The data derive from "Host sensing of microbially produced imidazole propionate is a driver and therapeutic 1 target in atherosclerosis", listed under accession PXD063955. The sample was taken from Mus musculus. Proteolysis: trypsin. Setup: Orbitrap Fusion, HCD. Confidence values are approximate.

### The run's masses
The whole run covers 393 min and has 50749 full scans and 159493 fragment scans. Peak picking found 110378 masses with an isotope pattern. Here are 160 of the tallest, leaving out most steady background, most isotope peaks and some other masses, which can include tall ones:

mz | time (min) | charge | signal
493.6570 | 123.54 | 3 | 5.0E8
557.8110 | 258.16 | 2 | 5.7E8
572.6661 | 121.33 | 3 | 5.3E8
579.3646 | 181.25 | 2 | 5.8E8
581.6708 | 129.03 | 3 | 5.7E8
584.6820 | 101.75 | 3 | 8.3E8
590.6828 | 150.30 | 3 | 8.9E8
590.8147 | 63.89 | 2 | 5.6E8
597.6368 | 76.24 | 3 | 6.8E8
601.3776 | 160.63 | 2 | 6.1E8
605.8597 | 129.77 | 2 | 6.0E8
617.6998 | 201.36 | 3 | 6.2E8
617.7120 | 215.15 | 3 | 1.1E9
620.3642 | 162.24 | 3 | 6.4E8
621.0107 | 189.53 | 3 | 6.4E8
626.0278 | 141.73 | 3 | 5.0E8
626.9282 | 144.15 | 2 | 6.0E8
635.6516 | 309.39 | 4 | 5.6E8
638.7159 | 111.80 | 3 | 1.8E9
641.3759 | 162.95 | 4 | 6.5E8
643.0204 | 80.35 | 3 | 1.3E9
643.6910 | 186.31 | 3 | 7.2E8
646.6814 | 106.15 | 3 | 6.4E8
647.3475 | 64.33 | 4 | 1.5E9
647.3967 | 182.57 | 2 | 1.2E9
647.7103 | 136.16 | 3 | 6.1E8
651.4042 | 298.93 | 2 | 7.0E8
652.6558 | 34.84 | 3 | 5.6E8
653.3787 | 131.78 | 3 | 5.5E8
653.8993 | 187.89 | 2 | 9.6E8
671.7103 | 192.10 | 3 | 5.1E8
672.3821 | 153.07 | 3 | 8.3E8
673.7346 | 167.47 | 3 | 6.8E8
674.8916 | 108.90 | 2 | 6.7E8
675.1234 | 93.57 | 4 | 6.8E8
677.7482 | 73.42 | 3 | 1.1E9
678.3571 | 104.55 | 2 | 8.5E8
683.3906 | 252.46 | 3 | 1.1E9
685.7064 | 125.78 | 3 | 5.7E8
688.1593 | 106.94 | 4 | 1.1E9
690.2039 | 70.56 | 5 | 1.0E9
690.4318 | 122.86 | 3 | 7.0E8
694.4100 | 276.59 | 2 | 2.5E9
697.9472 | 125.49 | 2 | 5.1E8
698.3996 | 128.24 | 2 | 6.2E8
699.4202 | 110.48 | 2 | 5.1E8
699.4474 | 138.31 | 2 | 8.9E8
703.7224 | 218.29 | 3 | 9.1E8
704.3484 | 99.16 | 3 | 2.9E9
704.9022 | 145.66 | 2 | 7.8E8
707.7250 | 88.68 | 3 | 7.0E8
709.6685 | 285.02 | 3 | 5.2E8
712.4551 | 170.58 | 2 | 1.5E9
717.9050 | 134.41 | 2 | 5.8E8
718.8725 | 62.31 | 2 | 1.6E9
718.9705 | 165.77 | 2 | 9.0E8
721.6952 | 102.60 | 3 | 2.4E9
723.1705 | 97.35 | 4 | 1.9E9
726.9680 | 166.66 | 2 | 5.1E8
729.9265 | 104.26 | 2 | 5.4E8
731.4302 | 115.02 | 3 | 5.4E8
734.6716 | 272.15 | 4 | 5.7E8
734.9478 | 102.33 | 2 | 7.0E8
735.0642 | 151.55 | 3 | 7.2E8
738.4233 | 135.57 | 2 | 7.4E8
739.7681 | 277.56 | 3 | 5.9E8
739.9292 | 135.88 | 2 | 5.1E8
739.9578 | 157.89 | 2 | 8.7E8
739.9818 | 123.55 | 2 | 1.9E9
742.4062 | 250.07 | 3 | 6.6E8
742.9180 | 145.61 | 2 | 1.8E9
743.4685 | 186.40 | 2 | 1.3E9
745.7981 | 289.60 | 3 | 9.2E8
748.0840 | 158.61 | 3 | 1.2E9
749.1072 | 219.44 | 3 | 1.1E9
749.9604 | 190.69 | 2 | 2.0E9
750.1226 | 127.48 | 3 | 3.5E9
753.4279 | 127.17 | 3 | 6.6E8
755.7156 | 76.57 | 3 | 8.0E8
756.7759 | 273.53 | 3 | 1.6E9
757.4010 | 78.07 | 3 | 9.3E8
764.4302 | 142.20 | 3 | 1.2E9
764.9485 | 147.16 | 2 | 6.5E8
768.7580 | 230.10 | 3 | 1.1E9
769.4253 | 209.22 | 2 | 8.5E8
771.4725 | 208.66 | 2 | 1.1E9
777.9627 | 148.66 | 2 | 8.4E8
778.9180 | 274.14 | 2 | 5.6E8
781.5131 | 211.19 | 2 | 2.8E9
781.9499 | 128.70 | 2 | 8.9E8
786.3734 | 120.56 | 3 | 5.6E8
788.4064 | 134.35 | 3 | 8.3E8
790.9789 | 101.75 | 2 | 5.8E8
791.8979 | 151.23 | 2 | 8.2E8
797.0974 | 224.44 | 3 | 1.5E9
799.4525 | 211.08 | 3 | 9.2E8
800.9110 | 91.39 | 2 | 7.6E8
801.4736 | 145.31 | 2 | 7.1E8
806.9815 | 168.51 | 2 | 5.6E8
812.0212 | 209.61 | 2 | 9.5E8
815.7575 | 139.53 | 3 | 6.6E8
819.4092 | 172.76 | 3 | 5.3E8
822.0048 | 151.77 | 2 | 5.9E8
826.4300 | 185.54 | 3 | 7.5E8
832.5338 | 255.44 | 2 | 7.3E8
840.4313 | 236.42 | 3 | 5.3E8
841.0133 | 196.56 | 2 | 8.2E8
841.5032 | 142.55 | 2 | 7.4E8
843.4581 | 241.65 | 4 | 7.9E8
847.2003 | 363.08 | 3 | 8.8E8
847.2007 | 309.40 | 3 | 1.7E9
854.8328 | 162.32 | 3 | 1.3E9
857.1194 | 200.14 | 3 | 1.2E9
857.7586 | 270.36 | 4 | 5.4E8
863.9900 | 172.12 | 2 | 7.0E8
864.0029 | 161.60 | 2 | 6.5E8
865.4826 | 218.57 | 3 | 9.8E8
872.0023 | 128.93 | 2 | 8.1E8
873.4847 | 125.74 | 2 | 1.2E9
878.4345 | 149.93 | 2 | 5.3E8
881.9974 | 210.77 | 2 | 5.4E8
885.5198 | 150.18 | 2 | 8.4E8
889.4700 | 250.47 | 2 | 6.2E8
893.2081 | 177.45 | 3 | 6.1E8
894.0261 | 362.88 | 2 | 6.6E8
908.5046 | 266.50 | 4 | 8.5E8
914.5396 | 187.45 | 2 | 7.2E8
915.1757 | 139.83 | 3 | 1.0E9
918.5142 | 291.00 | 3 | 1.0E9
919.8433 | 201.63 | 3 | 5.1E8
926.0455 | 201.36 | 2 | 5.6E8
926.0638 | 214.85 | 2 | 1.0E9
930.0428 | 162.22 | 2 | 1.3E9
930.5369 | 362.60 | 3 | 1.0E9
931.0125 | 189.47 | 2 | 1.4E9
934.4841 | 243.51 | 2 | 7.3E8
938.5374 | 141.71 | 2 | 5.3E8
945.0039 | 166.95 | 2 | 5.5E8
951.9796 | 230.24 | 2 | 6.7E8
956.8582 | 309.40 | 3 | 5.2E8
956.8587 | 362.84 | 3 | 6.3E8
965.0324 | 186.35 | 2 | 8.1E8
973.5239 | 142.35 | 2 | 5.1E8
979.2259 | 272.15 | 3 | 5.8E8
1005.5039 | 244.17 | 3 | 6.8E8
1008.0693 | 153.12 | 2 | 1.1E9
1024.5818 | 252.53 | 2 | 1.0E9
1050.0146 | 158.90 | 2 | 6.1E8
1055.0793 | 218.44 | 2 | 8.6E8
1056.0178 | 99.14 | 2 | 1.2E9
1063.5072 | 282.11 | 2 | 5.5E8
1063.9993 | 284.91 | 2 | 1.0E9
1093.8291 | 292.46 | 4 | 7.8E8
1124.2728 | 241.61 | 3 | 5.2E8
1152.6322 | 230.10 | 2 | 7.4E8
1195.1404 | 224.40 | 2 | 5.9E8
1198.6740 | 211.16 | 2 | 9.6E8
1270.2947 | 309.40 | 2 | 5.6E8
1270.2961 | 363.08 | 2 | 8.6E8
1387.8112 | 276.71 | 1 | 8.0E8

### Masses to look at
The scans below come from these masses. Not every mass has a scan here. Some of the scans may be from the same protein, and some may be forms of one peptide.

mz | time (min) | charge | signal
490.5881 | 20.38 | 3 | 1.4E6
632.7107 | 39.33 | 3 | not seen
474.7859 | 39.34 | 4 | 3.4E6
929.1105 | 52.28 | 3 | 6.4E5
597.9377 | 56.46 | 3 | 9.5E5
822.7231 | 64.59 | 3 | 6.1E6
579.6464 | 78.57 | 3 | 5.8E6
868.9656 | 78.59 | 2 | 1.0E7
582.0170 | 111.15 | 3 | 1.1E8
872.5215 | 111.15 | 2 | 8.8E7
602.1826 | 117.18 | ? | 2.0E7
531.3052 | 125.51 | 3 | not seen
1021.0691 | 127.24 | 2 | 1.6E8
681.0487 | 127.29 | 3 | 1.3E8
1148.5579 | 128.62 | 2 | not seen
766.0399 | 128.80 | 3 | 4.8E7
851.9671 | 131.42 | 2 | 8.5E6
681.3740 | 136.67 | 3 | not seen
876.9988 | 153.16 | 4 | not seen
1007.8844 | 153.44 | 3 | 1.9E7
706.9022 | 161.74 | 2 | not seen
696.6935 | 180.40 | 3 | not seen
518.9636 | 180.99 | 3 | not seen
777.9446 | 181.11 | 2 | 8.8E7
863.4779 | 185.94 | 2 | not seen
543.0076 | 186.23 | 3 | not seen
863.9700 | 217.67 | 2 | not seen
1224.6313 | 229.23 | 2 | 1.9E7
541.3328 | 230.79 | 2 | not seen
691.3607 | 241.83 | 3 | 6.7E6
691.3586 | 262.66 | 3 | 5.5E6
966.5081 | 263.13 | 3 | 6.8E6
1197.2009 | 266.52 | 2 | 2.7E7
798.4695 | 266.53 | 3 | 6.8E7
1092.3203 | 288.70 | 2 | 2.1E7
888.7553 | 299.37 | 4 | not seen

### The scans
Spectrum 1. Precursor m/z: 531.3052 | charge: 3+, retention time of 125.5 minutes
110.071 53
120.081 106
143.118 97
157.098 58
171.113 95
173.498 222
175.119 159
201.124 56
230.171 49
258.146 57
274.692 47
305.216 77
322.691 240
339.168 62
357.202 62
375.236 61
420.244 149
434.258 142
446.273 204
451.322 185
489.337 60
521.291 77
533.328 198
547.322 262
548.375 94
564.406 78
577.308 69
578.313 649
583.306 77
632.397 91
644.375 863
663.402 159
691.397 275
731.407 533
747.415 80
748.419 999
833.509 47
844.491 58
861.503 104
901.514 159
Best hit: (tmtpro)-DTGLGLSPTASLR
P(correct): 99%
Protein: Alpha-2-macroglobulin (A2M, Q7SIH1, Bos taurus), a common contaminant
Peak identities:
143.118,internal-GL-CO
171.113,internal-GL
175.119,y1+
201.124,internal-LS
258.146,internal-GLS
305.216,whole tag
322.691,y6++
357.202,y7-H2O++
375.236,y3+
420.244,b1+
446.273,y4+
521.291,b2+
547.322,y5+
578.313,b3+
644.375,y6+
663.402,a4+
691.397,b4+
731.407,y7+
748.419,b5+
833.509,a6+
844.491,y8+
861.503,b6+
901.514,y9+

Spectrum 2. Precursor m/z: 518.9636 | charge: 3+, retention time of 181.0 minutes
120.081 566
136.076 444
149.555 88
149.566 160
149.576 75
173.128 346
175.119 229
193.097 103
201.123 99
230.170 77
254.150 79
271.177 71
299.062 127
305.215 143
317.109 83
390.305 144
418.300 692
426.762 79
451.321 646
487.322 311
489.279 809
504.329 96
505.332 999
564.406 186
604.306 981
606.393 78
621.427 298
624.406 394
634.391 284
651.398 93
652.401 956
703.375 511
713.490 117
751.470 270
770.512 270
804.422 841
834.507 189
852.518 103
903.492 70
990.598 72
Best hit: (tmtpro)-LSFVTVDSNLR
P(correct): 99%
Protein: Alpha-2-macroglobulin (A2M, Q7SIH1, Bos taurus), a common contaminant
Peak identities:
120.081,immonium F
173.128,internal-VT-CO
175.119,y1+
201.123,internal-VT
271.177,y2-NH3+
305.215,whole tag
317.109,internal-DSN
390.305,a1+
418.300,b1+
487.322,b2-H2O+
489.279,y4+
505.332,b2+
604.306,y5+
624.406,a3+
634.391,b3-H2O+
652.401,b3+
703.375,y6+
751.470,b4+
804.422,y7+
834.507,b5-H2O+
852.518,b5+
903.492,y8+
Likely co-fragmented peptide: (tmtpro)-LVPVGYGIK(tmtpro) (3+, m/z 518.67): y1+ 451.321, y2+ 564.406, y3+ 621.427, b4+ 713.490, b5+ 770.512, b7+ 990.598

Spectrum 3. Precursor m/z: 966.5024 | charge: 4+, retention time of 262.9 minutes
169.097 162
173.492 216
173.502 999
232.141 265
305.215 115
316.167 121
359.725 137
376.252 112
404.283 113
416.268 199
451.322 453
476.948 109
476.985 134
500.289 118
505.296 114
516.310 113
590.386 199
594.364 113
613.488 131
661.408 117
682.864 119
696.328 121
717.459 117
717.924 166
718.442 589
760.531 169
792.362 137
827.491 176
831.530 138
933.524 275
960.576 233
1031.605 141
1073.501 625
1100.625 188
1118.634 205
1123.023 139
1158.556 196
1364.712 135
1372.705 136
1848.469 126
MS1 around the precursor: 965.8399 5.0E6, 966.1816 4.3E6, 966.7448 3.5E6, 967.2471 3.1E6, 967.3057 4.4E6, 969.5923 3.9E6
Best hit: (tmtpro)-VSVQLEASPAFLAVPEK(tmtpro)EQETYC(cam)IC(cam)GN(deam)GR via the M+1 peak
P(correct): 85%
Protein: Alpha-2-macroglobulin (A2M, Q7SIH1, Bos taurus), a common contaminant
Peak identities:
232.141,y2+
305.215,whole tag
316.167,internal-PAF
404.283,b1+
500.289,internal-PAFLA
590.386,b3+
718.442,b4+
831.530,b5+
960.576,b6+
1031.605,b7+
1073.501,y15++
1100.625,b8-H2O+
1118.634,b8+
1123.023,y16++
1158.556,y17++

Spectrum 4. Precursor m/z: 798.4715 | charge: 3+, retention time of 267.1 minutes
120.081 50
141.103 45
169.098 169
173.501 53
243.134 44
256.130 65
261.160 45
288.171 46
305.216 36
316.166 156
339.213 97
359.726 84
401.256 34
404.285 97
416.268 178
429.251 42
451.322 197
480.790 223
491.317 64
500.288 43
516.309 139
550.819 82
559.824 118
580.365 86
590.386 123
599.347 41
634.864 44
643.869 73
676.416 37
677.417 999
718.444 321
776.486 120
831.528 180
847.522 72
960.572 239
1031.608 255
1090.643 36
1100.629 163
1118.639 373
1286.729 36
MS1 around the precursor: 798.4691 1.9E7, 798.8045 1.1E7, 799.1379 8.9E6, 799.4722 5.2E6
Best hit: (tmtpro)-VSVQLEASPAFLAVPEK(tmtpro)
P(correct): 99%
Protein: Alpha-2-macroglobulin (A2M, Q7SIH1, Bos taurus), a common contaminant
Peak identities:
120.081,immonium F
141.103,internal-PA-CO
169.098,internal-PA
243.134,internal-LE
256.130,internal-ASP
261.160,internal-FL
305.216,whole tag
316.166,internal-PAF
339.213,y3++
404.285,b1+
429.251,internal-PAFL
451.322,y1+
491.317,b2+
500.288,internal-PAFLA
580.365,y2+
590.386,b3+
677.417,y3+
718.444,b4+
776.486,y4+
831.528,b5+
847.522,y5+
960.572,b6+
1031.608,b7+
1090.643,y7-NH3+
1100.629,b8-H2O+
1118.639,b8+
1286.729,b10+

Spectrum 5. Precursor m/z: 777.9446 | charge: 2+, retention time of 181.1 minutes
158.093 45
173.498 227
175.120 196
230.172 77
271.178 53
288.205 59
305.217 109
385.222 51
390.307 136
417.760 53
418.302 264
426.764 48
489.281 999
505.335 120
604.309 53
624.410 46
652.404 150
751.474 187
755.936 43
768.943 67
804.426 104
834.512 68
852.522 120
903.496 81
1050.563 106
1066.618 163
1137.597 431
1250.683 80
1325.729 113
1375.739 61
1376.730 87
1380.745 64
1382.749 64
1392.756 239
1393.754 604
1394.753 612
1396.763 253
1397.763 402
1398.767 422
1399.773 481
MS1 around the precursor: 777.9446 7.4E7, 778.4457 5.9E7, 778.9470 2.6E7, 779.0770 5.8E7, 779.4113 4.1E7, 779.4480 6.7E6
The same neutral mass as scan 2, in a different charge state and at about the same time. Recurring here: that scan's b3+, b4+, b5+, y1+, y4+, y5+, y7+ and y8+.
Best hit: (tmtpro)-LSFVTVDSNLR
P(correct): 99%
Protein: Alpha-2-macroglobulin (A2M, Q7SIH1, Bos taurus), a common contaminant
Peak identities:
158.093,y1-NH3+
175.120,y1+
271.178,y2-NH3+
288.205,y2+
305.217,whole tag
385.222,y3-NH3+
390.307,a1+
418.302,b1+
489.281,y4+
505.335,b2+
604.309,y5+
624.410,a3+
652.404,b3+
751.474,b4+
768.943,prec-H2O++
804.426,y7+
834.512,b5-H2O+
852.522,b5+
903.496,y8+
1050.563,y9+
1066.618,b7+
1137.597,y10+

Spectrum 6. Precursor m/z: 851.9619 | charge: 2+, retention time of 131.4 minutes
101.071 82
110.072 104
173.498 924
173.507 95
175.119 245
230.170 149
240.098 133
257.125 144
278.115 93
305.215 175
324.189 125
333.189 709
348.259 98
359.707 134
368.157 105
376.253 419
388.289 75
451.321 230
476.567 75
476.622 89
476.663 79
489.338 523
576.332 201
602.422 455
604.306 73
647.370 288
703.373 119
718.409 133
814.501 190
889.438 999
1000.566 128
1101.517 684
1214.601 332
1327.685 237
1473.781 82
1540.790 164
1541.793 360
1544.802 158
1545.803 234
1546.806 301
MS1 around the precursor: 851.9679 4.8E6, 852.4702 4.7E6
Best hit: (tmtpro)-AILPDGEVVGDSAR
P(correct): 90%
Protein: Alpha-2-macroglobulin (A2M, Q7SIH1, Bos taurus), a common contaminant
Peak identities:
175.119,y1+
305.215,whole tag
333.189,y3+
348.259,a1+
376.253,b1+
489.338,b2+
602.422,b3+
604.306,y6+
703.373,y7+
814.501,b5+
889.438,y9+
1000.566,b7+
1101.517,y11+
1214.601,y12+
1327.685,y13+

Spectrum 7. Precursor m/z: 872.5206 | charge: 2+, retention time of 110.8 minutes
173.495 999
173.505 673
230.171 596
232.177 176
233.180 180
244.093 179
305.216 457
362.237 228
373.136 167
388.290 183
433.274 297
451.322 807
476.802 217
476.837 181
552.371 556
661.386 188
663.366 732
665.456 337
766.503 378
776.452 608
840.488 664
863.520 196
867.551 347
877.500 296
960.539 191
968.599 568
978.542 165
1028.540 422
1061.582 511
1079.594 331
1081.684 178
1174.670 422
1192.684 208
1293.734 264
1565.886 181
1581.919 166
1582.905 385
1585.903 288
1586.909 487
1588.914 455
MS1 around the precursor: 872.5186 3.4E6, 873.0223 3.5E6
Best hit: (tmtpro)-GATEITTTITK(tmtpro)
P(correct): 99%
Protein: Alpha-2-macroglobulin (A2M, Q7SIH1, Bos taurus), a common contaminant
Peak identities:
305.216,whole tag
362.237,b1+
433.274,b2+
451.322,y1+
552.371,y2+
663.366,b4+
665.456,y3+
766.503,y4+
776.452,b5+
863.520,prec-H2O++
867.551,y5+
877.500,b6+
960.539,b7-H2O+
968.599,y6+
978.542,b7+
1061.582,b8-H2O+
1079.594,b8+
1081.684,y7+
1174.670,b9-H2O+
1192.684,b9+
1293.734,b10+

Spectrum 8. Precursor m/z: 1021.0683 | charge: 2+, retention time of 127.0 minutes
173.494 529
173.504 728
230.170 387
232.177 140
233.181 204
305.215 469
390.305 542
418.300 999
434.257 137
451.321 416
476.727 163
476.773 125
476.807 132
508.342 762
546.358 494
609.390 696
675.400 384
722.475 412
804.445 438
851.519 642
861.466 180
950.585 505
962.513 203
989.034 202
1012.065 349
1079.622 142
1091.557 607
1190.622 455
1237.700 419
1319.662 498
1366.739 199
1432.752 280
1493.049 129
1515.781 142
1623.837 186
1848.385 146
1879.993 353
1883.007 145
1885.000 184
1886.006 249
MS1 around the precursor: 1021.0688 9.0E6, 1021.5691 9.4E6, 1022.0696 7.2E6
Best hit: (tmtpro)-IQEEGTEVELTGK(tmtpro)
P(correct): 99%
Protein: Alpha-2-macroglobulin (A2M, Q7SIH1, Bos taurus), a common contaminant
Peak identities:
305.215,whole tag
390.305,a1+
418.300,b1+
451.321,y1+
508.342,y2+
546.358,b2+
609.390,y3+
675.400,b3+
722.475,y4+
804.445,b4+
851.519,y5+
861.466,b5+
950.585,y6+
962.513,b6+
1012.065,prec-H2O++
1079.622,y7+
1091.557,b7+
1190.622,b8+
1237.700,y9+
1319.662,b9+
1366.739,y10+
1432.752,b10+
1515.781,b11-H2O+
1623.837,y12+

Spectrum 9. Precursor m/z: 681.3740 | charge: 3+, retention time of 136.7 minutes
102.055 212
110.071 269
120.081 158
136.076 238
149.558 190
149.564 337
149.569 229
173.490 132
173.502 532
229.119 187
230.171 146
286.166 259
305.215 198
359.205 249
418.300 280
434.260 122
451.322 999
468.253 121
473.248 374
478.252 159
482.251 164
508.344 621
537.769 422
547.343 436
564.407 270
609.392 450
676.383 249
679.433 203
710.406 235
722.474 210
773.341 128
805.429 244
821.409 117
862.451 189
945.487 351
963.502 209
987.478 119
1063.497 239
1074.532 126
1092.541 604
Against scan 8, the neutral mass is about 0.98 Da heavier. Shared peaks include that scan's b1+, y1+, y2+, y3+ and y4+. Moved by the same mass: that scan's b2+ to 547.343, b3+ to 676.383, b4+ to 805.429, b5+ to 862.451, b6+ to 963.502.
Best hit: (tmtpro)-IQ(deam)EEGTEVELTGK(tmtpro)
P(correct): 99%
Protein: Alpha-2-macroglobulin (A2M, Q7SIH1, Bos taurus), a common contaminant
Peak identities:
102.055,immonium E
229.119,internal-EV
305.215,whole tag
418.300,b1+
451.322,y1+
508.344,y2+
547.343,b2+
609.392,y3+
676.383,b3+
722.474,y4+
805.429,b4+
862.451,b5+
945.487,b6-H2O+
963.502,b6+
1074.532,b7-H2O+
1092.541,b7+

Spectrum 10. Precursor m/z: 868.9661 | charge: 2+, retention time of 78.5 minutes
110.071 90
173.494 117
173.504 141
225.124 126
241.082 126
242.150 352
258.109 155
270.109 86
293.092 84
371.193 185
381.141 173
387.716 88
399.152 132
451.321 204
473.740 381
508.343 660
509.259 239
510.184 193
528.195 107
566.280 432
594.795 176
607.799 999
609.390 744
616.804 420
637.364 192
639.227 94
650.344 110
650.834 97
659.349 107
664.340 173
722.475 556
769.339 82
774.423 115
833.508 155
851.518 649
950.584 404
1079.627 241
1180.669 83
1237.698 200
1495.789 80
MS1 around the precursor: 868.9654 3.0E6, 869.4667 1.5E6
Relative to scan 8, the neutral mass is about 304.20 Da lighter. Shared peaks include that scan's y1+, y2+, y3+, y4+, y5+, y6+, y7+ and y9+. Moved by the same mass: that scan's b2+ to 242.150, b3+ to 371.193.
Best hit: IQEEGTEVELTGK(tmtpro)
P(correct): 99%
Protein: Alpha-2-macroglobulin (A2M, Q7SIH1, Bos taurus), a common contaminant
Peak identities:
225.124,b2-NH3+
242.150,b2+
258.109,internal-QE
371.193,b3+
451.321,y1+
508.343,y2+
609.390,y3+
722.475,y4+
769.339,b7-H2O+
833.508,y5-H2O+
851.518,y5+
950.584,y6+
1079.627,y7+
1180.669,y8+
1237.698,y9+
1495.789,y11+

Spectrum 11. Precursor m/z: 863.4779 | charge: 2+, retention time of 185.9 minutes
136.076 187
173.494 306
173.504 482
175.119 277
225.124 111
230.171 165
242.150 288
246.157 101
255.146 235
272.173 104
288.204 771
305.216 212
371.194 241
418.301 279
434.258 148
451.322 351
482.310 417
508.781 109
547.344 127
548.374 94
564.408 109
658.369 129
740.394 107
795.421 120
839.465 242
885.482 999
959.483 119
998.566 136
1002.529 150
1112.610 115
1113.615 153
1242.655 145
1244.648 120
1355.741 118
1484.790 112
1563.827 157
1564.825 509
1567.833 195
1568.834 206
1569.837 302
Best hit: (tmtpro)-SNSFVYLEPLPR
P(correct): 99%
Protein: Alpha-2-macroglobulin (A2M, Q7SIH1, Bos taurus), a common contaminant
Peak identities:
136.076,immonium Y
175.119,y1+
255.146,y2-NH3+
272.173,y2+
305.216,whole tag
482.310,y4+
740.394,b4+
839.465,b5+
1002.529,b6+
1244.648,b8+

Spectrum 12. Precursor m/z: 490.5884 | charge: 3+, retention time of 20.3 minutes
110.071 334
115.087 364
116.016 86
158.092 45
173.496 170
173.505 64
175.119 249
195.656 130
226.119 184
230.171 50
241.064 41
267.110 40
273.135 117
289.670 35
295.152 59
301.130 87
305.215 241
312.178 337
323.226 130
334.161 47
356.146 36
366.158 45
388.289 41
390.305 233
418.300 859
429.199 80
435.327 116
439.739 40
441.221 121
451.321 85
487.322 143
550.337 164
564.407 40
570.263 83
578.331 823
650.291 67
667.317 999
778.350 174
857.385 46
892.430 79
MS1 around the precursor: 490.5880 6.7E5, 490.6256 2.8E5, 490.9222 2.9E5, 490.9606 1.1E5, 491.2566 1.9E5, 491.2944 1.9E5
Best hit: (tmtpro)-IC(cam)PQPEEHR
P(correct): 99%
Protein: Alpha-2-macroglobulin (A2M, Q7SIH1, Bos taurus), a common contaminant
Peak identities:
110.071,immonium H
158.092,y1-NH3+
175.119,y1+
226.119,internal-PQ
267.110,internal-EH
295.152,y2-NH3+
305.215,whole tag
312.178,y2+
334.161,y5++
356.146,internal-PEE
390.305,a1+
418.300,b1+
441.221,y3+
550.337,a2+
570.263,y4+
578.331,b2+
650.291,y5-NH3+
667.317,y5+
778.350,y6-NH3+
892.430,y7+

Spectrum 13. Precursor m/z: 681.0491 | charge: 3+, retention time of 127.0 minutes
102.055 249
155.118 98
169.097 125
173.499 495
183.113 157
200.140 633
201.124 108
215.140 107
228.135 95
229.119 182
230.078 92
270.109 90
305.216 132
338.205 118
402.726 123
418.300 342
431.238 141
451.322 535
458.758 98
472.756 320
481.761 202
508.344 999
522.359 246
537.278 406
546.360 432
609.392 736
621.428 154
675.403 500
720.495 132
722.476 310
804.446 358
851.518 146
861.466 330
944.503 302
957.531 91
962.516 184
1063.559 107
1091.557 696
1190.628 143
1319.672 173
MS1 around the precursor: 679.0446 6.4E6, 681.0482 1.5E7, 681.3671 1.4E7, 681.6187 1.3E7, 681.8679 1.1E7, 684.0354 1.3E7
Same neutral mass as scan 8, at another charge and at about the same time. The peaks in common include that scan's b7+, b8+, b9+, y1+, y2+, y3+, y4+ and y5+.
Best hit: (tmtpro)-IQEEGTEVELTGK(tmtpro)
P(correct): 99%
Protein: Alpha-2-macroglobulin (A2M, Q7SIH1, Bos taurus), a common contaminant
Peak identities:
102.055,immonium E
201.124,internal-EV-CO
215.140,internal-LT
229.119,internal-EV
305.216,whole tag
418.300,b1+
451.322,y1+
508.344,y2+
546.360,b2+
609.392,y3+
675.403,b3+
722.476,y4+
804.446,b4+
851.518,y5+
861.466,b5+
944.503,b6-H2O+
962.516,b6+
1063.559,a7+
1091.557,b7+
1190.628,b8+
1319.672,b9+

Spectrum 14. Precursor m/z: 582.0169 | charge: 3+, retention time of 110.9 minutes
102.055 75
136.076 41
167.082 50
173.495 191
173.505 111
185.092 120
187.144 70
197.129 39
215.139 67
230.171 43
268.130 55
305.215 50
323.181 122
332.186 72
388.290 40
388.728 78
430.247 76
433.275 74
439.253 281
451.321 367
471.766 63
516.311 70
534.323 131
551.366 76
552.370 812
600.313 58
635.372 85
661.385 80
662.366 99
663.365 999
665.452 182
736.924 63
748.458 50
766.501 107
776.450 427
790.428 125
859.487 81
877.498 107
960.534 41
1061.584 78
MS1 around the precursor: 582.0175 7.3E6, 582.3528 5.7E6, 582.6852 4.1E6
The same neutral mass as scan 7, at another charge and at about the same time. The peaks in common include scan 7's b2+, b4+, b5+, b6+, y1+, y2+, y3+ and y4+.
Best hit: (tmtpro)-GATEITTTITK(tmtpro)
P(correct): 99%
Protein: Alpha-2-macroglobulin (A2M, Q7SIH1, Bos taurus), a common contaminant
Peak identities:
102.055,immonium E
187.144,internal-IT-CO
197.129,internal-IT-H2O
215.139,internal-IT
305.215,whole tag
433.275,b2+
451.321,y1+
516.311,b3-H2O+
534.323,b3+
552.370,y2+
635.372,a4+
663.365,b4+
665.452,y3+
748.458,a5+
766.501,y4+
776.450,b5+
859.487,b6-H2O+
877.498,b6+
960.534,b7-H2O+
1061.584,b8-H2O+

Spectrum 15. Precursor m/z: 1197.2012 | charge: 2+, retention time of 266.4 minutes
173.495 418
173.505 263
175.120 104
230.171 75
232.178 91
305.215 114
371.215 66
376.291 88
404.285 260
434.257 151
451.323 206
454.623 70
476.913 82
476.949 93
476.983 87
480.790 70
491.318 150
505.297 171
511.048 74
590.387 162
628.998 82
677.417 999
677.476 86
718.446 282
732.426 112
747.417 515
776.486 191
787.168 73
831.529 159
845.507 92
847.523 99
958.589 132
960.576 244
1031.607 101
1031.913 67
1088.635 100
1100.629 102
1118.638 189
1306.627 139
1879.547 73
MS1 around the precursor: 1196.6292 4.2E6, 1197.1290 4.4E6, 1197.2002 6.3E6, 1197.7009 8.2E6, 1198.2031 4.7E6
The same neutral mass as scan 4, at another charge. Shared peaks include scan 4's b5+, b6+, b7+, b8+, y1+, y3+, y4+ and y5+.
Best hit: (tmtpro)-VSVQLEASPAFLAVPEK(tmtpro)
P(correct): 99%
Protein: Alpha-2-macroglobulin (A2M, Q7SIH1, Bos taurus), a common contaminant
Peak identities:
305.215,whole tag
376.291,a1+
404.285,b1+
451.323,y1+
491.318,b2+
590.387,b3+
677.417,y3+
718.446,b4+
776.486,y4+
831.529,b5+
847.523,y5+
960.576,b6+
1031.607,b7+
1100.629,b8-H2O+
1118.638,b8+

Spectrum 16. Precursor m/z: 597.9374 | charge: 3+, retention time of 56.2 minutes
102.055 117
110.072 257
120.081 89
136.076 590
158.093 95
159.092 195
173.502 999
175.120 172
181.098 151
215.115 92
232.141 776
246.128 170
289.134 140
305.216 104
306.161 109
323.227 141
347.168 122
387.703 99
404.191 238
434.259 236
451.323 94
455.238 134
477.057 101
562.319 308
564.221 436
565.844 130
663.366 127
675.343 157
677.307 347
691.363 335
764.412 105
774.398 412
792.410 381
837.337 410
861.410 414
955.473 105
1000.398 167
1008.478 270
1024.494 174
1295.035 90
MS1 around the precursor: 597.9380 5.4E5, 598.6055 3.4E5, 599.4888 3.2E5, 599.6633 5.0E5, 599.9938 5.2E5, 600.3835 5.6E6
Best hit: (tmtpro)-EQETYC(cam)IC(cam)GN(deam)GR
P(correct): 99%
Protein: Alpha-2-macroglobulin (A2M, Q7SIH1, Bos taurus), a common contaminant
Peak identities:
102.055,immonium E
136.076,immonium Y
158.093,y1-NH3+
175.120,y1+
215.115,y2-NH3+
232.141,y2+
305.216,whole tag
347.168,y3+
404.191,y4+
434.259,b1+
562.319,b2+
564.221,y5+
663.366,a3+
677.307,y6+
691.363,b3+
764.412,a4+
774.398,b4-H2O+
792.410,b4+
837.337,y7+
955.473,b5+
1000.398,y8+

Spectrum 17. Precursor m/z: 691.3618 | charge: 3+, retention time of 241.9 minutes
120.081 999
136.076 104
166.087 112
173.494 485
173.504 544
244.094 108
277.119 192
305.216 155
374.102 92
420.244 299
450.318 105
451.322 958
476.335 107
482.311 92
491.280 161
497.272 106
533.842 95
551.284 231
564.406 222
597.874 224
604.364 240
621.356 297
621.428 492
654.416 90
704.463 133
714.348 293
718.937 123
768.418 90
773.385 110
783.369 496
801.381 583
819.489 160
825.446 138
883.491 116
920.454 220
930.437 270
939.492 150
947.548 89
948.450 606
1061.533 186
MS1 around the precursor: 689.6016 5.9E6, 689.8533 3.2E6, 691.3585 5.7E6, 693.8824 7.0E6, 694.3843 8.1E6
Best hit: (tmtpro)-DMYSFLQDM(ox)GLK(tmtpro)
P(correct): 99%
Protein: Alpha-2-macroglobulin (A2M, Q7SIH1, Bos taurus), a common contaminant
Peak identities:
120.081,immonium F
136.076,immonium Y
244.094,internal-QD
305.216,whole tag
420.244,b1+
451.322,y1+
497.272,y6-H2O++
551.284,b2+
564.406,y2+
621.428,y3+
704.463,y4-CH4SO+
714.348,b3+
773.385,a4+
783.369,b4-H2O+
801.381,b4+
819.489,y5-CH4SO+
883.491,y5+
920.454,a5+
930.437,b5-H2O+
947.548,y6-CH4SO+
948.450,b5+
1061.533,b6+

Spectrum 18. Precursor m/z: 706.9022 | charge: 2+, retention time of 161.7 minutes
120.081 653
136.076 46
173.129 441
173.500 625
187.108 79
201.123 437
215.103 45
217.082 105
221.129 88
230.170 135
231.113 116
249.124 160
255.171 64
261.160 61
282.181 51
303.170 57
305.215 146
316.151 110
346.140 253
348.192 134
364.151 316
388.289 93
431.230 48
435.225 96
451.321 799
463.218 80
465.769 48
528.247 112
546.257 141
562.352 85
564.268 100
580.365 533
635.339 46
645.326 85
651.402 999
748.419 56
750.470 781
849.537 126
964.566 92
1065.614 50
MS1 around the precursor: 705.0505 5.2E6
Best hit: SLFTDVVAEK(tmtpro)
P(correct): 99%
Protein: Alpha-2-macroglobulin (A2M, Q7SIH1, Bos taurus), a common contaminant
Peak identities:
120.081,immonium F
173.129,a2+
187.108,internal-DV-CO
201.123,b2+
215.103,internal-DV
217.082,internal-TD
221.129,internal-FT-CO
231.113,internal-FT-H2O
249.124,internal-FT
261.160,internal-LF
305.215,whole tag
316.151,internal-TDV
346.140,internal-FTD-H2O
348.192,b3+
364.151,internal-FTD
431.230,b4-H2O+
451.321,y1+
463.218,internal-FTDV
546.257,b5-H2O+
562.352,y2-H2O+
564.268,b5+
580.365,y2+
645.326,b6-H2O+
651.402,y3+
750.470,y4+
849.537,y5+
964.566,y6+
1065.614,y7+

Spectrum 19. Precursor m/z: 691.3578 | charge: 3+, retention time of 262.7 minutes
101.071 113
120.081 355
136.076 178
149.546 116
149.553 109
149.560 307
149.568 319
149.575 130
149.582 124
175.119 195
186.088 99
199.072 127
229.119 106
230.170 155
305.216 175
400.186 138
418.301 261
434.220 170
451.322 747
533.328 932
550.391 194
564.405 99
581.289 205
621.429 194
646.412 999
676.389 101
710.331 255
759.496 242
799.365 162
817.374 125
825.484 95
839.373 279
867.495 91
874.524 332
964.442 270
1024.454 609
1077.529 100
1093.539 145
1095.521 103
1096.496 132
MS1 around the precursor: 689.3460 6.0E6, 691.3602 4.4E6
Same precursor as scan 17, but 21 min later. A modification may sit on another residue here, which would move the fragments between the two sites. Shared peaks include scan 17's y1+, y2+ and y3+.
Best hit: (tmtpro)-DM(ox)YSFLQDMGLK(tmtpro)
P(correct): 90%
Protein: Alpha-2-macroglobulin (A2M, Q7SIH1, Bos taurus), a common contaminant
Peak identities:
101.071,immonium Q
120.081,immonium F
136.076,immonium Y
305.216,whole tag
451.322,y1+
564.405,y2+
621.429,y3+
799.365,b4-H2O+
817.374,b4+
867.495,y5+
964.442,b5+
1077.529,b6+

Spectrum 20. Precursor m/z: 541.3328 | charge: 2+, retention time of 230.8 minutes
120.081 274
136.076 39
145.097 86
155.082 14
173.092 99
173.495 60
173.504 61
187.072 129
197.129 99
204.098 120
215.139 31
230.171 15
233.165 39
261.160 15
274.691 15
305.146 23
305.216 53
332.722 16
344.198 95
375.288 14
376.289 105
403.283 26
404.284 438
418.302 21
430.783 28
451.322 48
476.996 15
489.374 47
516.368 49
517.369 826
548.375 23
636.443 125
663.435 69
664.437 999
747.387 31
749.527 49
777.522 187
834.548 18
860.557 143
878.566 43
Best hit: (tmtpro)-VIFITAN
P(correct): 95%
Protein: Alpha-2-macroglobulin (A2M, Q7SIH1, Bos taurus), a common contaminant
Peak identities:
120.081,immonium F
145.097,internal-TA-CO
155.082,internal-TA-H2O
173.092,internal-TA
187.072,y2-NH3+
197.129,internal-IT-H2O
204.098,y2+
215.139,internal-IT
233.165,internal-IF-CO
261.160,internal-IF
305.146,y3+
305.216,whole tag
376.289,a1+
404.284,b1+
489.374,a2+
517.369,b2+
636.443,a3+
664.437,b3+
749.527,a4+
777.522,b4+
860.557,b5-H2O+
878.566,b5+

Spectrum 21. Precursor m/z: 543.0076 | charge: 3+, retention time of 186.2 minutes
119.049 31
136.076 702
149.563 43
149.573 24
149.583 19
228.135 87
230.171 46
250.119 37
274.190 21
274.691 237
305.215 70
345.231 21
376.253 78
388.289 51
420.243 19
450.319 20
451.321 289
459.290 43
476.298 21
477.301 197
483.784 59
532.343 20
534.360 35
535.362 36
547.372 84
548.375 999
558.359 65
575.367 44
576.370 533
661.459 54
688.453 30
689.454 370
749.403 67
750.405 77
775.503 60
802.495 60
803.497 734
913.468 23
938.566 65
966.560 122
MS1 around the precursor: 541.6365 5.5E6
Best hit: (tmtpro)-ATVLNYLPK(tmtpro)
P(correct): 99%
Protein: Alpha-2-macroglobulin (A2M, Q7SIH1, Bos taurus), a common contaminant
Peak identities:
136.076,immonium Y
228.135,internal-LN
274.691,y2++
305.215,whole tag
376.253,b1+
451.321,y1+
459.290,b2-H2O+
477.301,b2+
548.375,y2+
558.359,b3-H2O+
576.370,b3+
661.459,y3+
689.454,b4+
775.503,a5+
803.497,b5+
938.566,y5+
966.560,b6+

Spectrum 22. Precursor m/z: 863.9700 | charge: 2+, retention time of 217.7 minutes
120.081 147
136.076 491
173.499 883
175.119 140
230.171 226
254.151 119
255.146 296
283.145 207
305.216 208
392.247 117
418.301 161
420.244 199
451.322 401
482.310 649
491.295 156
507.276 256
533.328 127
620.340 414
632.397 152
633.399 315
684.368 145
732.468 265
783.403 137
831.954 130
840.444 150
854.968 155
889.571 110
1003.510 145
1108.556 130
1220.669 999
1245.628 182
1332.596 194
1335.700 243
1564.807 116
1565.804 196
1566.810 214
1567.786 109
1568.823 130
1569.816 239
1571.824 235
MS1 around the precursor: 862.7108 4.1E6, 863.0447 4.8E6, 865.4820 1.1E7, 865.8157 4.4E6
Against scan 11, this peptide measures about 0.98 Da heavier. The peaks in common include that scan's y1+ and y4+. Moved by the same mass: that scan's b5+ to 840.444, b6+ to 1003.510, b8+ to 1245.628.
Best hit: (tmtpro)-SN(deam)SFVYLEPLPR
P(correct): 99%
Protein: Alpha-2-macroglobulin (A2M, Q7SIH1, Bos taurus), a common contaminant
Peak identities:
120.081,immonium F
136.076,immonium Y
175.119,y1+
255.146,y2-NH3+
305.216,whole tag
392.247,b1+
482.310,y4+
507.276,b2+
840.444,b5+
854.968,prec-H2O++
1003.510,b6+
1220.669,y10+
1245.628,b8+
1335.700,y11+

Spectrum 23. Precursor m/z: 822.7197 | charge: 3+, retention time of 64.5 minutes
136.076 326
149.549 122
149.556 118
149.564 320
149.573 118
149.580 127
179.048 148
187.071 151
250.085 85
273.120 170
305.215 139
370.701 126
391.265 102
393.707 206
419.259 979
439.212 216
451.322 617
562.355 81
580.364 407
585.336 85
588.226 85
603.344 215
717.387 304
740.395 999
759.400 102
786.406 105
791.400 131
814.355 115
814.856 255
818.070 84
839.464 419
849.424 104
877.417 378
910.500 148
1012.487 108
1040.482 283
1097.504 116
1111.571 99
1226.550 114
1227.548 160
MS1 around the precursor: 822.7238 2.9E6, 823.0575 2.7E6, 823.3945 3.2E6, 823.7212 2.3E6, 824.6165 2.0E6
Best hit: (tmtpro)-NPSNC(cam)YGEESNAVC(cam)EK(tmtpro)
P(correct): 99%
Protein: Alpha-2-macroglobulin (A2M, Q7SIH1, Bos taurus), a common contaminant
Peak identities:
136.076,immonium Y
187.071,internal-GE
273.120,internal-SNA
305.215,whole tag
370.701,y3++
391.265,a1+
419.259,b1+
451.322,y1+
562.355,y2-H2O+
580.364,y2+
585.336,b3-H2O+
603.344,b3+
717.387,b4+
740.395,y3+
839.464,y4+
849.424,a5+
877.417,b5+
910.500,y5+
1012.487,a6+
1040.482,b6+
1097.504,b7+
1111.571,y7+
1226.550,b8+
1227.548,b8+ M+1

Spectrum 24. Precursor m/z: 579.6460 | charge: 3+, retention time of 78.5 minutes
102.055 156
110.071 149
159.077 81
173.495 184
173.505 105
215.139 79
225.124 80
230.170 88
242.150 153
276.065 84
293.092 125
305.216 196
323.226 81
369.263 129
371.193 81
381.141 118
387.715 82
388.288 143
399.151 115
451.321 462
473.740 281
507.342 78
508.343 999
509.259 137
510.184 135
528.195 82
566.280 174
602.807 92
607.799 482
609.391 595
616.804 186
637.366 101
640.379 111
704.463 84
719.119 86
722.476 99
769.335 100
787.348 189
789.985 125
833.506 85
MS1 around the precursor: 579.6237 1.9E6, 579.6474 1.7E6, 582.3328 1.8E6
The same neutral mass as scan 10, in a different charge state and at about the same time. The peaks in common include scan 10's b2+, b3+, y1+, y2+, y3+ and y4+.
Best hit: IQEEGTEVELTGK(tmtpro)
P(correct): 99%
Protein: Alpha-2-macroglobulin (A2M, Q7SIH1, Bos taurus), a common contaminant
Peak identities:
102.055,immonium E
159.077,internal-GT
215.139,internal-LT
225.124,b2-NH3+
242.150,b2+
305.216,whole tag
371.193,b3+
451.321,y1+
508.343,y2+
609.391,y3+
704.463,y4-H2O+
722.476,y4+
769.335,b7-H2O+
787.348,b7+
833.506,y5-H2O+

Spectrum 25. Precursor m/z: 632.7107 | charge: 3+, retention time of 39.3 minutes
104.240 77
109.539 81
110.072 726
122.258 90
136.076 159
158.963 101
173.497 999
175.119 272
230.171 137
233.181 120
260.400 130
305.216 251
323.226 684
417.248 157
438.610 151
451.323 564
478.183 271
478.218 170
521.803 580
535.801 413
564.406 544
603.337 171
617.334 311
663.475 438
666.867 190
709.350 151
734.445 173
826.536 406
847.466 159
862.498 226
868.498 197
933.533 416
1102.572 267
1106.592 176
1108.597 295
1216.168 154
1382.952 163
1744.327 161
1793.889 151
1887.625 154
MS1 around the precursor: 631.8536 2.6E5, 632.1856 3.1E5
Best hit: (tmtpro)-TQTVQAHYVLK(tmtpro)
P(correct): 99%
Protein: Alpha-2-macroglobulin (A2M, Q7SIH1, Bos taurus), a common contaminant
Peak identities:
110.072,immonium H
136.076,immonium Y
305.216,whole tag
451.323,y1+
535.801,b7++
564.406,y2+
617.334,b8++
663.475,y3+
666.867,b9++
734.445,b4+
826.536,y4+
862.498,b5+
933.533,b6+

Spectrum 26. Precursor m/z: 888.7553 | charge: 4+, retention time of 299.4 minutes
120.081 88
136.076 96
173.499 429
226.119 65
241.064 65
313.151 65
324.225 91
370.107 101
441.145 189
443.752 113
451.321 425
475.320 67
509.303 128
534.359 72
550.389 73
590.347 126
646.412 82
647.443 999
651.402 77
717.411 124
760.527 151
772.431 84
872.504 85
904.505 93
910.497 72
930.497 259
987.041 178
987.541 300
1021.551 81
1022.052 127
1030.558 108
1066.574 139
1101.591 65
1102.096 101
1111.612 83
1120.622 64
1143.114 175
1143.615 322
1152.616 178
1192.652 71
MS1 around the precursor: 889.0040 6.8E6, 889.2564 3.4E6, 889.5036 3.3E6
Best hit: (tmtpro)-AVDQSVLLM(ox)RPEAELSAATVYNLLPVK(tmtpro)
P(correct): 90%
Protein: Alpha-2-macroglobulin (A2M, Q7SIH1, Bos taurus), a common contaminant
Peak identities:
136.076,immonium Y
324.225,y3++
451.321,y1+
475.320,b2+
550.389,y2+
590.347,b3+
647.443,y3+
717.411,b10++
760.527,y4+
904.505,b6+
930.497,b14++
987.041,b15++
987.541,b15++ M+1
1021.551,b16-H2O++
1022.052,b16-NH3++
1030.558,b16++
1101.591,b18++
1102.096,b18++ M+1
1143.114,b19-H2O++
1143.615,b19-H2O++ M+1
1192.652,b20-H2O++

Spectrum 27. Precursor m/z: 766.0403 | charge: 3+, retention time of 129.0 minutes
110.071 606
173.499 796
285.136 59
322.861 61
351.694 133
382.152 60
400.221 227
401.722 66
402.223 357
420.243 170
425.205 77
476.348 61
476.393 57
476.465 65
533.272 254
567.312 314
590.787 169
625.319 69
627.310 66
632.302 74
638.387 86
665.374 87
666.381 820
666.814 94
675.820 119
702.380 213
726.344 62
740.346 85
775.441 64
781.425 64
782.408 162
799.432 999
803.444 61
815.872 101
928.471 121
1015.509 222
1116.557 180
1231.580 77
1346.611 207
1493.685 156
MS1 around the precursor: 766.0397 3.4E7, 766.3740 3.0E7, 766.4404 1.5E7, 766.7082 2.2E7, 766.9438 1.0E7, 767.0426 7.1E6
Best hit: (tmtpro)-DFVHFDDTSEPPTETVR
P(correct): 99%
Protein: Alpha-2-macroglobulin (A2M, Q7SIH1, Bos taurus), a common contaminant
Peak identities:
110.071,immonium H
285.136,internal-HF
351.694,y6++
400.221,y7++
402.223,b4++
420.243,b1+
425.205,internal-EPPT
533.272,b6++
567.312,b2+
590.787,b7++
625.319,internal-PPTETV
632.302,b8-H2O++
638.387,a3+
666.381,b3+
675.820,b9-H2O++
702.380,y6+
740.346,b10-H2O++
775.441,a4+
781.425,y7-H2O+
782.408,y7-NH3+
799.432,y7+
803.444,b4+
815.872,y14++
928.471,y8+
1015.509,y9+
1116.557,y10+
1231.580,y11+
1346.611,y12+
1493.685,y13+

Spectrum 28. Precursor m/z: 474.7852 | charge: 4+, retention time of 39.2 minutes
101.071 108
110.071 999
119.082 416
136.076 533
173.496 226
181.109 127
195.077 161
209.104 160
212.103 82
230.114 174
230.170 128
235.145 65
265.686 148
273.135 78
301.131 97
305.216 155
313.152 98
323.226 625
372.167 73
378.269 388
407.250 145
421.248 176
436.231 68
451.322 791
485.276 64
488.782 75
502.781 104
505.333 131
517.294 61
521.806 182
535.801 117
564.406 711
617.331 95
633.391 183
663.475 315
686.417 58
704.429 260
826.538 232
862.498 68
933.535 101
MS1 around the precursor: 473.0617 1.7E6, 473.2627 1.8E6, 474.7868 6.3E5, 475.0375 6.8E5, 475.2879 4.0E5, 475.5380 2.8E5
The same neutral mass as scan 25, at another charge and at about the same time. The peaks in common include that scan's b5+, b6+, b7++, b8++, y1+, y2+, y3+ and y4+.
Best hit: (tmtpro)-TQTVQAHYVLK(tmtpro)
P(correct): 98%
Protein: Alpha-2-macroglobulin (A2M, Q7SIH1, Bos taurus), a common contaminant
Peak identities:
101.071,immonium Q
110.071,immonium H
136.076,immonium Y
181.109,internal-AH-CO
209.104,internal-AH
212.103,internal-QT-H2O
230.114,internal-QT
273.135,internal-HY-CO
301.131,internal-HY
305.216,whole tag
372.167,internal-AHY
378.269,a1+
436.231,internal-VQAH
451.322,y1+
517.294,b2-NH3+
535.801,b7++
564.406,y2+
617.331,b8++
663.475,y3+
826.538,y4+
862.498,b5+
933.535,b6+

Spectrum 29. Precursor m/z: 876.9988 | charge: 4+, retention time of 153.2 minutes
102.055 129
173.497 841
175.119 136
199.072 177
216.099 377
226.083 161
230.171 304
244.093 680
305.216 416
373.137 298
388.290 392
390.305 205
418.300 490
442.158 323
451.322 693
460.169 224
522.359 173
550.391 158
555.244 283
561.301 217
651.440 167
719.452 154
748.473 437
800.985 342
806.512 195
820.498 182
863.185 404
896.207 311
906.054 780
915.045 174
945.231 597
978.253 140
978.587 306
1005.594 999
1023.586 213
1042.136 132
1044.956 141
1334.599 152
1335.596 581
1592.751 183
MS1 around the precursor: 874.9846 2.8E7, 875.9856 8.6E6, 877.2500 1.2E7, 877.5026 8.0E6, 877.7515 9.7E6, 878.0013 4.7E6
Best hit: NEESLVFVQTDK(tmtpro)PIYK(tmtpro)PEQTVK(tmtpro)
P(correct): 99%
Protein: Alpha-2-macroglobulin (A2M, Q7SIH1, Bos taurus), a common contaminant
Peak identities:
102.055,immonium E
216.099,a2+
226.083,b2-H2O+
244.093,b2+
305.216,whole tag
373.137,b3+
442.158,b4-H2O+
451.322,y1+
460.169,b4+
550.391,y2+
555.244,b5-H2O+
651.440,y3+
719.452,y7++
748.473,y11+++
800.985,y8++
806.512,internal-K(tmtpro)PIY
820.498,y13+++
863.185,y14+++
896.207,y15+++
906.054,y10++
945.231,y16+++
978.253,y17+++
978.587,y17+++ M+1
1005.594,y6+
1044.956,y19+++

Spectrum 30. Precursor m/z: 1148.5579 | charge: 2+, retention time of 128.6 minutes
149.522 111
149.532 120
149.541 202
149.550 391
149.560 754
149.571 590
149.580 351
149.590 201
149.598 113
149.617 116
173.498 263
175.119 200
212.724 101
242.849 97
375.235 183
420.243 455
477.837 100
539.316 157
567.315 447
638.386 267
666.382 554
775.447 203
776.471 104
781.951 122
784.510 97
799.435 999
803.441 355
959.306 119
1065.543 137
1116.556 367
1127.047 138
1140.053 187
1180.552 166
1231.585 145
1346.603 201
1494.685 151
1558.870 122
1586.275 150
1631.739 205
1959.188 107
Same neutral mass as scan 27, in a different charge state and at about the same time. The peaks in common include scan 27's b1+, b2+, b3+, b4+, y7+, y10+, y11+ and y12+.
Best hit: (tmtpro)-DFVHFDDTSEPPTETVR
P(correct): 99%
Protein: Alpha-2-macroglobulin (A2M, Q7SIH1, Bos taurus), a common contaminant
Peak identities:
175.119,y1+
375.235,y3+
420.243,b1+
539.316,a2+
567.315,b2+
638.386,a3+
666.382,b3+
775.447,a4+
799.435,y7+
803.441,b4+
1065.543,b6+
1116.556,y10+
1140.053,prec-NH3++
1180.552,b7+
1231.585,y11+
1346.603,y12+

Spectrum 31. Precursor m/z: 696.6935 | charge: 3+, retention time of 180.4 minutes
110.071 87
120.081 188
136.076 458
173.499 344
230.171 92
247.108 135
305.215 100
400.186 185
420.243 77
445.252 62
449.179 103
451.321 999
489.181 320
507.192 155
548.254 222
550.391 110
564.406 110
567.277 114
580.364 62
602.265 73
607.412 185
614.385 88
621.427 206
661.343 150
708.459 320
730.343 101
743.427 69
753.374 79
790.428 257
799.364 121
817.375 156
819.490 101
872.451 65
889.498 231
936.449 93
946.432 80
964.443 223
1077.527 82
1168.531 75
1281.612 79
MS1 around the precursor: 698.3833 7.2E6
Compared with scan 17, this peptide measures about 16.00 Da heavier. The peaks in common include that scan's b1+, y1+, y2+ and y3+. Moved by the same mass: scan 17's b2+ to 567.277, b3+ to 730.343, b4+ to 817.375, b5+ to 964.443, b6+ to 1077.527.
Best hit: (tmtpro)-DM(ox)YSFLQDM(ox)GLK(tmtpro)
P(correct): 99%
Protein: Alpha-2-macroglobulin (A2M, Q7SIH1, Bos taurus), a common contaminant
Peak identities:
120.081,immonium F
136.076,immonium Y
305.215,whole tag
420.243,b1+
451.321,y1+
564.406,y2+
567.277,b2+
621.427,y3+
730.343,b3+
753.374,b4-CH4SO+
799.364,b4-H2O+
817.375,b4+
819.490,y5-CH4SO+
936.449,a5+
946.432,b5-H2O+
964.443,b5+
1077.527,b6+

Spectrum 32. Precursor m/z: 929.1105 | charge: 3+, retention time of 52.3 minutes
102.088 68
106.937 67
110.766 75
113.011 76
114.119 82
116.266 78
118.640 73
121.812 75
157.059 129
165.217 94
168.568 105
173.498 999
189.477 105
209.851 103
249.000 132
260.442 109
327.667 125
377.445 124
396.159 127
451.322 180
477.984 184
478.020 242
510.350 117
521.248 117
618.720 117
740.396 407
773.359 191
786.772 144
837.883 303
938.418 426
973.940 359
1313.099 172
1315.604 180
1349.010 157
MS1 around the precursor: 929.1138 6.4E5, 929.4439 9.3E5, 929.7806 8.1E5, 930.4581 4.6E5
Best hit: (tmtpro)-YRNPSNC(cam)YGEESNAVC(cam)EK(tmtpro)
P(correct): 90%
Protein: Alpha-2-macroglobulin (A2M, Q7SIH1, Bos taurus), a common contaminant
Peak identities:
451.322,y1+
740.396,y3+
773.359,b10++
837.883,b11++
938.418,b13++
973.940,b14++

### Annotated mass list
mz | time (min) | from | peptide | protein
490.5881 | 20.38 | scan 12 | (tmtpro)-IC(cam)PQPEEHR | A2M of Bos taurus, a contaminant
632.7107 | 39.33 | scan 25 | (tmtpro)-TQTVQAHYVLK(tmtpro) | A2M of Bos taurus, a contaminant
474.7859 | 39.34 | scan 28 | (tmtpro)-TQTVQAHYVLK(tmtpro) | A2M of Bos taurus, a contaminant
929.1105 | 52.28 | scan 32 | (tmtpro)-YRNPSNC(cam)YGEESNAVC(cam)EK(tmtpro) | A2M of Bos taurus, a contaminant
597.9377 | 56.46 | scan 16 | (tmtpro)-EQETYC(cam)IC(cam)GN(deam)GR | A2M of Bos taurus, a contaminant
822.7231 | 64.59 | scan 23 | (tmtpro)-NPSNC(cam)YGEESNAVC(cam)EK(tmtpro) | A2M of Bos taurus, a contaminant
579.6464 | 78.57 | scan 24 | IQEEGTEVELTGK(tmtpro) | A2M of Bos taurus, a contaminant
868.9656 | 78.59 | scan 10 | IQEEGTEVELTGK(tmtpro) | A2M of Bos taurus, a contaminant
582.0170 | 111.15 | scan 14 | (tmtpro)-GATEITTTITK(tmtpro) | A2M of Bos taurus, a contaminant
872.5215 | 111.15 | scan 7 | (tmtpro)-GATEITTTITK(tmtpro) | A2M of Bos taurus, a contaminant
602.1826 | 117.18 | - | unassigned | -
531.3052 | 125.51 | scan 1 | (tmtpro)-DTGLGLSPTASLR | A2M of Bos taurus, a contaminant
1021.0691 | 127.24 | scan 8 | (tmtpro)-IQEEGTEVELTGK(tmtpro) | A2M of Bos taurus, a contaminant
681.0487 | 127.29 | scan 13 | (tmtpro)-IQEEGTEVELTGK(tmtpro) | A2M of Bos taurus, a contaminant
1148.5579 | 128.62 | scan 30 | (tmtpro)-DFVHFDDTSEPPTETVR | A2M of Bos taurus, a contaminant
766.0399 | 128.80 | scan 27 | (tmtpro)-DFVHFDDTSEPPTETVR | A2M of Bos taurus, a contaminant
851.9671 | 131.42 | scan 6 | (tmtpro)-AILPDGEVVGDSAR | A2M of Bos taurus, a contaminant
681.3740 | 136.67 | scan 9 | (tmtpro)-IQ(deam)EEGTEVELTGK(tmtpro) | A2M of Bos taurus, a contaminant
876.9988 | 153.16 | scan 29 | NEESLVFVQTDK(tmtpro)PIYK(tmtpro)PEQTVK(tmtpro) | A2M of Bos taurus, a contaminant
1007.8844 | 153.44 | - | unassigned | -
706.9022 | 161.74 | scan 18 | SLFTDVVAEK(tmtpro) | A2M of Bos taurus, a contaminant
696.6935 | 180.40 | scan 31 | (tmtpro)-DM(ox)YSFLQDM(ox)GLK(tmtpro) | A2M of Bos taurus, a contaminant
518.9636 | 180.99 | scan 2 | (tmtpro)-LSFVTVDSNLR | A2M of Bos taurus, a contaminant
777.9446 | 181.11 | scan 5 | (tmtpro)-LSFVTVDSNLR | A2M of Bos taurus, a contaminant
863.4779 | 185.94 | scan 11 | (tmtpro)-SNSFVYLEPLPR | A2M of Bos taurus, a contaminant
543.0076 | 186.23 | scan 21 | (tmtpro)-ATVLNYLPK(tmtpro) | A2M of Bos taurus, a contaminant
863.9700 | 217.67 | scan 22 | (tmtpro)-SN(deam)SFVYLEPLPR | A2M of Bos taurus, a contaminant
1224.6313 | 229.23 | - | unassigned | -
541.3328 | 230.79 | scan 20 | (tmtpro)-VIFITAN | A2M of Bos taurus, a contaminant
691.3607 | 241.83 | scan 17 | (tmtpro)-DMYSFLQDM(ox)GLK(tmtpro) | A2M of Bos taurus, a contaminant
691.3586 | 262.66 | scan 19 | (tmtpro)-DM(ox)YSFLQDMGLK(tmtpro) | A2M of Bos taurus, a contaminant
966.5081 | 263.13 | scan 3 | (tmtpro)-VSVQLEASPAFLAVPEK(tmtpro)EQETYC(cam)IC(cam)GN(deam)GR via the M+1 peak | A2M of Bos taurus, a contaminant
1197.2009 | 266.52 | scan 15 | (tmtpro)-VSVQLEASPAFLAVPEK(tmtpro) | A2M of Bos taurus, a contaminant
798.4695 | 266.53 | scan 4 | (tmtpro)-VSVQLEASPAFLAVPEK(tmtpro) | A2M of Bos taurus, a contaminant
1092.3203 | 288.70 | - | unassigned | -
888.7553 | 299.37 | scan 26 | (tmtpro)-AVDQSVLLM(ox)RPEAELSAATVYNLLPVK(tmtpro) | A2M of Bos taurus, a contaminant

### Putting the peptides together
- Scans 1, 2, 3, 4, 5, 6, 7, 8, 9, 10, 11, 12, 13, 14, 15, 16, 17, 18, 19, 20, 21, 22, 23, 24, 25, 26, 27, 28, 29, 30, 31 and 32: 20 peptides of Alpha-2-macroglobulin (A2M, Q7SIH1, Bos taurus), a common contaminant. These scans cover residues 72-81, 124-145, 272-289, 326-360, 383-389, 455-466, 473-483, 544-557, 599-625, 667-678, 690-698, 718-734, 777-789, 814-822 and 826-854 of its 1510 residues.